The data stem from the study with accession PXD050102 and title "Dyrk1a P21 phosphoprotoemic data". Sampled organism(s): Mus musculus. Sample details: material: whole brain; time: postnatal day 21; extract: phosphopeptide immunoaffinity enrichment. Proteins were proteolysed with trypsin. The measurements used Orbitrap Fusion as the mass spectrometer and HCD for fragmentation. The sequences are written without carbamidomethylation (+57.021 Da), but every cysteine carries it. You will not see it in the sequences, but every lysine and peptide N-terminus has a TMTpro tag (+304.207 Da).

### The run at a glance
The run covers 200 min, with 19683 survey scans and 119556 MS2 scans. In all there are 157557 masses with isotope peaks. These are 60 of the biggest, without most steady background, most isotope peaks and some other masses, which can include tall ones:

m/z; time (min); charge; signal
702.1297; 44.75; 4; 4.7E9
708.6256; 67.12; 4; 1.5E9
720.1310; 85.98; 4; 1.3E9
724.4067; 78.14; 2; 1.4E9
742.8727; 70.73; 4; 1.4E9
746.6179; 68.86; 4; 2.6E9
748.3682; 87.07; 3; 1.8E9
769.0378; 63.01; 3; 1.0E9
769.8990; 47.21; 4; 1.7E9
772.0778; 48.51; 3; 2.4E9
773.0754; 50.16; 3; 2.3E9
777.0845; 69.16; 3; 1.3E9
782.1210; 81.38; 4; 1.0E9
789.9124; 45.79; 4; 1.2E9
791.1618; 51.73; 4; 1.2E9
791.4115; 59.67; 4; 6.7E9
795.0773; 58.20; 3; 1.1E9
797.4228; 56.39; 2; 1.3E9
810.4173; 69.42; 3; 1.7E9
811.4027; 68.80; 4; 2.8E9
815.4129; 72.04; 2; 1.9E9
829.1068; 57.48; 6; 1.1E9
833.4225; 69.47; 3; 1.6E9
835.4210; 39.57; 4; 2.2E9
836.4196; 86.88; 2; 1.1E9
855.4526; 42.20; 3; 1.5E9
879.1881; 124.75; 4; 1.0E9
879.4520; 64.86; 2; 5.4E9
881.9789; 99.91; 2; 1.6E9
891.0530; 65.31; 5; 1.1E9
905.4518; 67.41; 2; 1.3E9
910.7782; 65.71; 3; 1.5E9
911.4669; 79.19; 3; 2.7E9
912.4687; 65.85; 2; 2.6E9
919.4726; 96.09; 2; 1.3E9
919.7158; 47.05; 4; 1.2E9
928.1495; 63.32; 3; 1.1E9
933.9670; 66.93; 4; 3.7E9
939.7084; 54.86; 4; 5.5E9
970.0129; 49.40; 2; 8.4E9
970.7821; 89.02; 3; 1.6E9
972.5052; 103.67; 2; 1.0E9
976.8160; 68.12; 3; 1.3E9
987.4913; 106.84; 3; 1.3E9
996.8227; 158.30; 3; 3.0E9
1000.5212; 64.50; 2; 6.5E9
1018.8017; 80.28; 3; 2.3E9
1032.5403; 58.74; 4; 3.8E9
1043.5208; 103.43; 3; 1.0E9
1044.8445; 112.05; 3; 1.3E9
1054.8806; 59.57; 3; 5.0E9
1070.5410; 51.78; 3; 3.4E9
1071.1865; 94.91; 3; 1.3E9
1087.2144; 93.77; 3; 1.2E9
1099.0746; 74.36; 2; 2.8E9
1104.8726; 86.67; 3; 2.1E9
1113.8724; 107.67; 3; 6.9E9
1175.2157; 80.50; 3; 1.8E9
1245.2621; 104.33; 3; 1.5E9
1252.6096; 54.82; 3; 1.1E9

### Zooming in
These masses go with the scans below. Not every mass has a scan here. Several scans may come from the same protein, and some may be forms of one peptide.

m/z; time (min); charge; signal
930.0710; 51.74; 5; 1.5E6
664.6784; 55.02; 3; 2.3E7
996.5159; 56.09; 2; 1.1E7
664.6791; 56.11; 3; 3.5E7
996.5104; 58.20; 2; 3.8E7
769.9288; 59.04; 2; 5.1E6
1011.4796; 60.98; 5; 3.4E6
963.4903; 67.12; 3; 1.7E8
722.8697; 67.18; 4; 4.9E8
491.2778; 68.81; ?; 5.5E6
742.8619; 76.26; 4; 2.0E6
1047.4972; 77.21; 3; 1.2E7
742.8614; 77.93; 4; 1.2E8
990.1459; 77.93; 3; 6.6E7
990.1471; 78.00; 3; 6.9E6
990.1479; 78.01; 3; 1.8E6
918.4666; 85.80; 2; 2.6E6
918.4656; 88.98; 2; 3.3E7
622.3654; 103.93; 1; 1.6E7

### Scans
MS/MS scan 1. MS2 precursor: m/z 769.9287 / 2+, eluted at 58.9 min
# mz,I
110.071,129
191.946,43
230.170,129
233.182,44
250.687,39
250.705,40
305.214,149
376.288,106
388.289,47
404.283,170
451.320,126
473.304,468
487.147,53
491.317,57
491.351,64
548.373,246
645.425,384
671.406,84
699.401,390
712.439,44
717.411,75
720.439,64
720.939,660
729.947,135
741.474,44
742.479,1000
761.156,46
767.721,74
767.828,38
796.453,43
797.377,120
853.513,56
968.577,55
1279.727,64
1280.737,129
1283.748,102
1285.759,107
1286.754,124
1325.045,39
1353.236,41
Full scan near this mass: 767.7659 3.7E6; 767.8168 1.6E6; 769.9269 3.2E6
Top hit: VS(+79.97)PEPPPK - 99%
Protein: Erythrocyte membrane protein band 4.1 like 1 (Epb41l1, E9PV14)
Peak labels:
- tag ion, 305.214
- a1, 376.288
- b1, 404.283
- y1, 451.320
- b2-H3PO4, 473.304
- y2, 548.373
- y3, 645.425
- b4-H3PO4, 699.401
- parent-H3PO4++, 720.939
- y4, 742.479
- b5-H3PO4, 796.453
- b4, 797.377
- y5-H2O, 853.513
- y6, 968.577

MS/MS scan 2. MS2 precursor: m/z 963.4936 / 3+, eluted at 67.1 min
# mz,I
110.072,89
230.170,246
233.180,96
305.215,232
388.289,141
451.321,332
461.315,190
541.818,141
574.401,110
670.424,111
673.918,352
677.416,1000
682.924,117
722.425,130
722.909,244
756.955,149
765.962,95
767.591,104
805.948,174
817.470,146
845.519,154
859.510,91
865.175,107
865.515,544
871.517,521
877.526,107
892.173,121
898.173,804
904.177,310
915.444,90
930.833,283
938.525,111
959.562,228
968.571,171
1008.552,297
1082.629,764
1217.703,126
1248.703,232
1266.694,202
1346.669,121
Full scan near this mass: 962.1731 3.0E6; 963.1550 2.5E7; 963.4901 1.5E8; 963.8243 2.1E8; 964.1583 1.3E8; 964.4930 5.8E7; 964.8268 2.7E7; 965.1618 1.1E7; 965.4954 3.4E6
Top hit: RLPSSPAS(+79.97)PS(+79.97)PKGT(+79.97)PEK - 98%
Protein: Erythrocyte membrane protein band 4.1 like 1 (Epb41l1, E9PV14)
Peak labels:
- tag ion, 305.215
- y1, 451.321
- b1, 461.315
- b8-H3PO4++, 541.818
- b2, 574.401
- y7-H3PO4++, 673.918
- y3, 677.416
- y7++, 722.909
- y9-H3PO4++, 805.948
- y5-H3PO4, 817.470
- b5, 845.519
- y5, 915.444
- parent-H3PO4+++, 930.833
- b12-H3PO4++, 938.525
- b8-H3PO4, 1082.629
- b10-H3PO4, 1346.669

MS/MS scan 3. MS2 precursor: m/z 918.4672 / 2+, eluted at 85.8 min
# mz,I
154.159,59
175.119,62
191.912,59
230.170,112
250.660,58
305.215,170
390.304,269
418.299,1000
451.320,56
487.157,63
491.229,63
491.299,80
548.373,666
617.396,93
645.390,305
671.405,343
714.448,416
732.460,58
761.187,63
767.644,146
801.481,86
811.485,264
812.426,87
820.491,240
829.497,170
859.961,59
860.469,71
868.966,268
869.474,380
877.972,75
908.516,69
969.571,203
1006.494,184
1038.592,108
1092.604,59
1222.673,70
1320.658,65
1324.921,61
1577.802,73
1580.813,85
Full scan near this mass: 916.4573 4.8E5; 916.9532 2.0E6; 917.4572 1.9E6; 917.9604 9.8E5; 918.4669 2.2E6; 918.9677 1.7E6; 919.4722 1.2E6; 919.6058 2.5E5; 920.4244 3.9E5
Top hit: LPSS(+79.97)PASPS(+79.97)PK - 75% or LPS(+79.97)SPASPS(+79.97)PK - 15% or LPSS(+79.97)PAS(+79.97)PSPK - 10%
Protein: Erythrocyte membrane protein band 4.1 like 1 (Epb41l1, E9PV14)
Peak labels for the first candidate:
- tag ion, 305.215
- a1, 390.304
- b1, 418.299
- y1, 451.320
- y2, 548.373
- y3-H3PO4, 617.396
- b4-H3PO4, 671.405
- y4-H3PO4, 714.448
- y5-H3PO4, 801.481
- y4, 812.426
- parent-H3PO4++, 869.474
- y7-H3PO4, 969.571
- b7-H2O, 1006.494
- y10-H3PO4, 1320.658

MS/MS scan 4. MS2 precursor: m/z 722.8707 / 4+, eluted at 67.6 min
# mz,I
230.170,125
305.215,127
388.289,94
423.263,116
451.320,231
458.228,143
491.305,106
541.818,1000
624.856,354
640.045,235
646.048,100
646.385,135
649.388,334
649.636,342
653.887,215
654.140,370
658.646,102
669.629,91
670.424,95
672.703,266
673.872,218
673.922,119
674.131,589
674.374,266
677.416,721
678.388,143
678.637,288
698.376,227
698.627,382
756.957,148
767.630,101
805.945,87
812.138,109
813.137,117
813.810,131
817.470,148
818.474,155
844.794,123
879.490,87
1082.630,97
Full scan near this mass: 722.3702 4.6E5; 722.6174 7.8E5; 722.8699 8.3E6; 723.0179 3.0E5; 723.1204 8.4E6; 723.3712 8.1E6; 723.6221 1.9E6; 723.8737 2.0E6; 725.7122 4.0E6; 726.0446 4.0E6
Top hit: RLPSSPAS(+79.97)PS(+79.97)PKGT(+79.97)PEK - 95%
Protein: Erythrocyte membrane protein band 4.1 like 1 (Epb41l1, E9PV14)
Peak labels:
- tag ion, 305.215
- b5++, 423.263
- y1, 451.320
- y5++, 458.228
- b8-H3PO4++, 541.818
- y11+++, 649.636
- y7-H3PO4++, 673.922
- y6++, 674.374
- y3, 677.416
- parent-H3PO4++++, 698.376
- parent-H3PO4++++ isotope, 698.627
- y9-H3PO4++, 805.945
- y5-H3PO4, 817.470
- y5-H3PO4 isotope, 818.474
- b8-H3PO4, 1082.630

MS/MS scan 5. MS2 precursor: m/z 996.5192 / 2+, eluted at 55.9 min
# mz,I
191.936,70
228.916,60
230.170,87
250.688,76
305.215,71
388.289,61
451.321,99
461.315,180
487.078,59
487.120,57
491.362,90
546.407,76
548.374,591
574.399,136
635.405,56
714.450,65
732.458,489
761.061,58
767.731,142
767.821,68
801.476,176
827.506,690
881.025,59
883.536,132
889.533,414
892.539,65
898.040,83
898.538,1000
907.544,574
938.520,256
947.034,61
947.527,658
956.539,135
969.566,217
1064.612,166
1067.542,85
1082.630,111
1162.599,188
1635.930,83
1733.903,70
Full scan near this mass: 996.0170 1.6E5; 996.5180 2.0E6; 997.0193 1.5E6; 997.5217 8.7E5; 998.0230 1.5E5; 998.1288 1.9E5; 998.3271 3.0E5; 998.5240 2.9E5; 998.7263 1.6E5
Against scan 2, this peptide measures about 896.44 Da lighter. Recurring here: scan 2's b1, b2 and y1.
Top hit: RLPSS(+79.97)PAS(+79.97)PSPK - 90% or RLPS(+79.97)SPAS(+79.97)PSPK - 10%
Protein: Erythrocyte membrane protein band 4.1 like 1 (Epb41l1, E9PV14)
Peak labels for the first candidate:
- tag ion, 305.215
- y1, 451.321
- b1, 461.315
- a2, 546.407
- y2, 548.374
- b2, 574.399
- y3, 635.405
- y4-H2O, 714.450
- y4, 732.458
- y5-H3PO4, 801.476
- b5-H3PO4, 827.506
- parent-H3PO4++, 947.527
- y7-H3PO4, 969.566
- y7, 1067.542
- b8-H3PO4, 1162.599

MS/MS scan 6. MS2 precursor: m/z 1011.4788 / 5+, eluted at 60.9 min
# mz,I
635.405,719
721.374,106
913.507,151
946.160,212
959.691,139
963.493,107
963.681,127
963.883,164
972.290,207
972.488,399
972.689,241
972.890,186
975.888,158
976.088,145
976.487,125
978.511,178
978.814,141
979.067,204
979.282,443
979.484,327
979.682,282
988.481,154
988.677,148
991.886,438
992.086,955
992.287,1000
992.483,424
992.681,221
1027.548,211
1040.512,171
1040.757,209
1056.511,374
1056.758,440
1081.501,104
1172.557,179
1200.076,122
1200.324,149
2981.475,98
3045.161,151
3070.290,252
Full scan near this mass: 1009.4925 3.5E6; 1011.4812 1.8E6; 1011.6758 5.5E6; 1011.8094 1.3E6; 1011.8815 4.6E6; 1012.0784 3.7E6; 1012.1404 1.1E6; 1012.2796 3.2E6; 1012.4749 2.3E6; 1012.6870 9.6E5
Top hit: HLTQQDTRPAEQSLDM(+15.99)DDKDYSEADGLS(+79.97)ERTT(+79.97)PSK - 30% or HLTQQDTRPAEQSLDM(+15.99)DDKDYSEADGLSERT(+79.97)T(+79.97)PSK - 10% or HLTQQDTRPAEQSLDM(+15.99)DDKDYSEADGLS(+79.97)ERT(+79.97)TPSK - 5%
Protein: Erythrocyte membrane protein band 4.1 like 1 (Epb41l1, E9PV14), if the peptide is right
Peak labels for the first candidate:
- y3, 635.405
- y10-H3PO4++, 721.374
- parent-H3PO4^5, 991.886
- parent-H3PO4^5 isotope, 992.086
- parent-H3PO4^5 2nd isotope, 992.287
- parent-H3PO4^5 3rd isotope, 992.483
- b6, 1027.548

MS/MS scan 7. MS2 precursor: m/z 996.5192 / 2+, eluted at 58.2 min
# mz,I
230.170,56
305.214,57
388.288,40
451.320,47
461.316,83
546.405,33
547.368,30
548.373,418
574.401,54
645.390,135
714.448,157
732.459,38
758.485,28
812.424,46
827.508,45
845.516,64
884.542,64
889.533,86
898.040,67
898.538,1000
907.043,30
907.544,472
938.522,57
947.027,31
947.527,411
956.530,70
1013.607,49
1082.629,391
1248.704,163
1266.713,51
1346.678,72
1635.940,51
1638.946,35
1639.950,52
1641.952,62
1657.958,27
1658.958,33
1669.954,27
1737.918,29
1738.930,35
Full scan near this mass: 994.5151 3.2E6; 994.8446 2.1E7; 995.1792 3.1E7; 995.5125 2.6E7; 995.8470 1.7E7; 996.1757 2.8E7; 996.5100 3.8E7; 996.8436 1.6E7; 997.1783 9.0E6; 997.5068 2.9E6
Same precursor as scan 5, but 2 min later. A modification may sit on another residue here, which would move the fragments between the two sites. Recurring here: that scan's b1, b2, y1 and y2.
Top hit: RLPSSPAS(+79.97)PS(+79.97)PK - 99%
Protein: Erythrocyte membrane protein band 4.1 like 1 (Epb41l1, E9PV14)
Peak labels:
- tag ion, 305.214
- y1, 451.320
- b1, 461.316
- a2, 546.405
- y2, 548.373
- b2, 574.401
- y4-H3PO4, 714.448
- b4, 758.485
- y4, 812.424
- b5-H2O, 827.508
- b5, 845.516
- parent-H3PO4++, 947.527
- b7, 1013.607
- b8-H3PO4, 1082.629
- b10-H3PO4, 1346.678

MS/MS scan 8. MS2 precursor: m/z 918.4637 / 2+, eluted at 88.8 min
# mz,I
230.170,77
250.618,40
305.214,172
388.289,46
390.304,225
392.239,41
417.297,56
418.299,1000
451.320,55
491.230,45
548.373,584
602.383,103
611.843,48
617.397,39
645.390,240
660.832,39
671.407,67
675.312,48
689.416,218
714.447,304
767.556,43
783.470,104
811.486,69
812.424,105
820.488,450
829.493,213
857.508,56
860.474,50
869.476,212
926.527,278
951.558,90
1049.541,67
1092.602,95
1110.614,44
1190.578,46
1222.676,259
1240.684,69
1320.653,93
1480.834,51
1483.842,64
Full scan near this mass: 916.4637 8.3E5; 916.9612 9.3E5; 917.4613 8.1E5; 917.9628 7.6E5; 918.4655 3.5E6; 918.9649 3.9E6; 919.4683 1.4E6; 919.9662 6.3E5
Relative to scan 5, this peptide measures about 156.11 Da lighter. Recurring here: that scan's y1 and y2. Moved by the same mass: scan 5's b2 to 418.299 (b1 here).
Top hit: LPSSPAS(+79.97)PS(+79.97)PK - 99%
Protein: Erythrocyte membrane protein band 4.1 like 1 (Epb41l1, E9PV14)
Peak labels:
- tag ion, 305.214
- a1, 390.304
- b1, 418.299
- y1, 451.320
- y2, 548.373
- b3, 602.383
- y3-H3PO4, 617.397
- y10-H3PO4++, 660.832
- b4-H2O, 671.407
- b4, 689.416
- y4-H3PO4, 714.447
- y4, 812.424
- b6, 857.508
- parent-H3PO4++, 869.476
- b7-H3PO4, 926.527
- y7-H3PO4, 1049.541
- b9-H3PO4, 1190.578
- y10-H3PO4, 1320.653

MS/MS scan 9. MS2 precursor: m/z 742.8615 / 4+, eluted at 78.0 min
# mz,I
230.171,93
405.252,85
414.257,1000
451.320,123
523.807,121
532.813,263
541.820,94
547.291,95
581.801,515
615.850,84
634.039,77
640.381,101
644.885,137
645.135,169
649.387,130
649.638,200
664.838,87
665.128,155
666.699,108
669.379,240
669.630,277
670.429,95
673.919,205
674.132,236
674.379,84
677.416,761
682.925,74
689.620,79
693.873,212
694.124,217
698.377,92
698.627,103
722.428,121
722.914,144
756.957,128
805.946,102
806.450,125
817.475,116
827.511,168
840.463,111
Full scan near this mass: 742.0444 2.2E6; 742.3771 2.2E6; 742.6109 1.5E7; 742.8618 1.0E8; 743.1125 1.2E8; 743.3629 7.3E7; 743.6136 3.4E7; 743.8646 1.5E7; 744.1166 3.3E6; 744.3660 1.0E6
Relative to scan 2, this peptide measures about 79.96 Da heavier. Shared peaks include scan 2's y1, y3 and y7++.
Top hit: RLPSS(+79.97)PAS(+79.97)PS(+79.97)PKGT(+79.97)PEK - 95% or RLPS(+79.97)SPAS(+79.97)PS(+79.97)PKGT(+79.97)PEK - 5%
Protein: Erythrocyte membrane protein band 4.1 like 1 (Epb41l1, E9PV14)
Peak labels for the first candidate:
- b5-H3PO4++, 414.257
- y1, 451.320
- b7++, 547.291
- b8-H3PO4++, 581.801
- y11+++, 649.638
- y7-H3PO4++, 673.919
- y6++, 674.379
- y3, 677.416
- y7++, 722.914
- y9-H3PO4++, 805.946
- y9-H3PO4++ isotope, 806.450
- y5-H3PO4, 817.475
- b5-H3PO4, 827.511

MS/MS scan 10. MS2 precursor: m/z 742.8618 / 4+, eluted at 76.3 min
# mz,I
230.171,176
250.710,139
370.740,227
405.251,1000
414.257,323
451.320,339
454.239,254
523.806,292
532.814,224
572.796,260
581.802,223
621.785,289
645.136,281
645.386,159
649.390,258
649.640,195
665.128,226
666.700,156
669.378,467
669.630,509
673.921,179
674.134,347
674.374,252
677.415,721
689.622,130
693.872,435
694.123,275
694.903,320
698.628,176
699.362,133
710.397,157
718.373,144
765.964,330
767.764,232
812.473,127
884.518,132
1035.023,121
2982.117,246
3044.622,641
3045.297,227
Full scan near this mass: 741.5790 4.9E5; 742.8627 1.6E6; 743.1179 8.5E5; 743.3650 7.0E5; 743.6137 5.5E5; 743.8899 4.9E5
Same precursor as scan 9, but 2 min earlier. A modification may sit on another residue here, which would move the fragments between the two sites. Recurring here: that scan's y1, y3 and y6++.
Top hit: RLPS(+79.97)S(+79.97)PAS(+79.97)PSPKGT(+79.97)PEK - 60% or RLPS(+79.97)S(+79.97)PASPS(+79.97)PKGT(+79.97)PEK - 10% or RLPS(+79.97)SPAS(+79.97)PS(+79.97)PKGT(+79.97)PEK - 10% or RLPS(+79.97)S(+79.97)PAS(+79.97)PS(+79.97)PKGTPEK - 5%
Protein: Erythrocyte membrane protein band 4.1 like 1 (Epb41l1, E9PV14)
Peak labels for the first candidate:
- b4-H3PO4++, 370.740
- y1, 451.320
- b5-H3PO4++, 454.239
- b8-H3PO4++, 621.785
- y7-H3PO4++, 673.921
- y6++, 674.374
- y3, 677.415
- parent-H3PO4++++, 718.373
- y9-H3PO4++, 765.964

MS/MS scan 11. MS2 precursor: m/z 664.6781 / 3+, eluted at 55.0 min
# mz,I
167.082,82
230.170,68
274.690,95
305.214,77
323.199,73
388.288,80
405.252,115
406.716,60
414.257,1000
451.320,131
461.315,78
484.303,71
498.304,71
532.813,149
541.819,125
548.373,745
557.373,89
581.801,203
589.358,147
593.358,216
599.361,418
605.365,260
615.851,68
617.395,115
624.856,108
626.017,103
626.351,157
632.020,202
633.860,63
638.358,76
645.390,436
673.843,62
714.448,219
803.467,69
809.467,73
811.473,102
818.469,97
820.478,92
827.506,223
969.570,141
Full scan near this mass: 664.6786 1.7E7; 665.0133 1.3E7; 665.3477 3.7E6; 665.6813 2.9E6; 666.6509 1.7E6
Same neutral mass as scan 5, at another charge. A modification may sit on another residue here, which would move the fragments between the two sites. Recurring here: scan 5's b1, y1 and y2.
Top hit: RLPSS(+79.97)PASPS(+79.97)PK - 95%
Protein: Erythrocyte membrane protein band 4.1 like 1 (Epb41l1, E9PV14)
Peak labels:
- y2++, 274.690
- tag ion, 305.214
- y4++, 406.716
- b5-H3PO4++, 414.257
- y1, 451.320
- b1, 461.315
- b7-H3PO4++, 498.304
- b8-H3PO4++, 541.819
- y2, 548.373
- b2-NH3, 557.373
- b8-H2O++, 581.801
- y3-H3PO4, 617.395
- parent-H3PO4+++, 632.020
- b10-H3PO4++, 673.843
- y4-H3PO4, 714.448
- b5-H3PO4, 827.506
- y7-H3PO4, 969.570

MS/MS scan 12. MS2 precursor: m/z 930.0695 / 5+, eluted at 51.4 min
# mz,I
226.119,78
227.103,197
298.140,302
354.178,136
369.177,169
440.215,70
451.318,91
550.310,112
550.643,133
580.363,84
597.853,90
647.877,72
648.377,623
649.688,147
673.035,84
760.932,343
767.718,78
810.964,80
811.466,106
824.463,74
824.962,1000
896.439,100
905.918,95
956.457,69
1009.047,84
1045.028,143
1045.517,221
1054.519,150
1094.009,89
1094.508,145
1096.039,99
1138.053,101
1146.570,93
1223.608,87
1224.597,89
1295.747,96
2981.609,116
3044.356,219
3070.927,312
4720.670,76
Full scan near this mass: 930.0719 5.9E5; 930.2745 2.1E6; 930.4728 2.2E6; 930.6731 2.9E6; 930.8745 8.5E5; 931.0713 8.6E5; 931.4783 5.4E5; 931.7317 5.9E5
Top hit: KAQEETPQQPEAAAAVT(+79.97)TPVTPAGHSHPETNSN(+0.98)EK - 20% or KAQEETPQQPEAAAAVT(+79.97)TPVTPAGHSHPETN(+0.98)SNEK - 20%
Protein: Erythrocyte membrane protein band 4.1 like 1 (Epb41l1, E9PV14), if the peptide is right
Peak labels for the first candidate:
- int(PQ), 226.119
- int(PE), 227.103
- int(PEA), 298.140
- int(PQQ), 354.178
- int(PEAA), 369.177
- int(PEAAA), 440.215
- y1, 451.318
- y2, 580.363
- b5++, 597.853
- b6++, 648.377
- b8++, 760.932
- b9++, 824.962
- y14-H2O++, 896.439
- b13++, 1009.047
- y17-H2O++, 1045.028
- y17-NH3++, 1045.517
- y18-NH3++, 1096.039
- y8, 1223.608
- b6, 1295.747

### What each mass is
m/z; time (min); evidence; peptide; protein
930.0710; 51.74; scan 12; KAQEETPQQPEAAAAVT(+79.97)TPVTPAGHSHPETNSN(+0.98)EK (only a guess); Epb41l1, if the peptide is right
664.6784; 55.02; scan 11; RLPSS(+79.97)PASPS(+79.97)PK; Epb41l1
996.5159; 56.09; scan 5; RLPSS(+79.97)PAS(+79.97)PSPK (site uncertain); Epb41l1
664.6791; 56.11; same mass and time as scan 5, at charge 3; RLPSS(+79.97)PAS(+79.97)PSPK (site uncertain); Epb41l1
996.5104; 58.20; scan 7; RLPSSPAS(+79.97)PS(+79.97)PK; Epb41l1
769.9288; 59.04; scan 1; VS(+79.97)PEPPPK; Epb41l1
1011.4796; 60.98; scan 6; HLTQQDTRPAEQSLDM(+15.99)DDKDYSEADGLS(+79.97)ERTT(+79.97)PSK (only a guess); Epb41l1, if the peptide is right
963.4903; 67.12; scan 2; RLPSSPAS(+79.97)PS(+79.97)PKGT(+79.97)PEK; Epb41l1
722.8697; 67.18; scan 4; RLPSSPAS(+79.97)PS(+79.97)PKGT(+79.97)PEK; Epb41l1
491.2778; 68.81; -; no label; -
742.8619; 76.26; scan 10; RLPS(+79.97)S(+79.97)PAS(+79.97)PSPKGT(+79.97)PEK (site uncertain); Epb41l1
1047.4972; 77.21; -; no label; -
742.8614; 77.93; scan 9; RLPSS(+79.97)PAS(+79.97)PS(+79.97)PKGT(+79.97)PEK (site uncertain); Epb41l1
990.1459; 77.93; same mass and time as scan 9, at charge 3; RLPSS(+79.97)PAS(+79.97)PS(+79.97)PKGT(+79.97)PEK (site uncertain); Epb41l1
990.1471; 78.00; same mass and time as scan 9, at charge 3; RLPSS(+79.97)PAS(+79.97)PS(+79.97)PKGT(+79.97)PEK (site uncertain); Epb41l1
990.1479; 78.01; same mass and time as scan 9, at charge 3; RLPSS(+79.97)PAS(+79.97)PS(+79.97)PKGT(+79.97)PEK (site uncertain); Epb41l1
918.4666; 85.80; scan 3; LPSS(+79.97)PASPS(+79.97)PK (site uncertain); Epb41l1
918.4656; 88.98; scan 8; LPSSPAS(+79.97)PS(+79.97)PK; Epb41l1
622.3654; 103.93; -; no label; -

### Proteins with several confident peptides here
- Scans 1, 2, 3, 4, 5, 7, 8, 9, 10 and 11: 4 peptides of Erythrocyte membrane protein band 4.1 like 1 (Epb41l1, E9PV14). These scans cover residues 377-384 and 536-552 of its 1556 residues. Scans 6 and 12 may belong here too.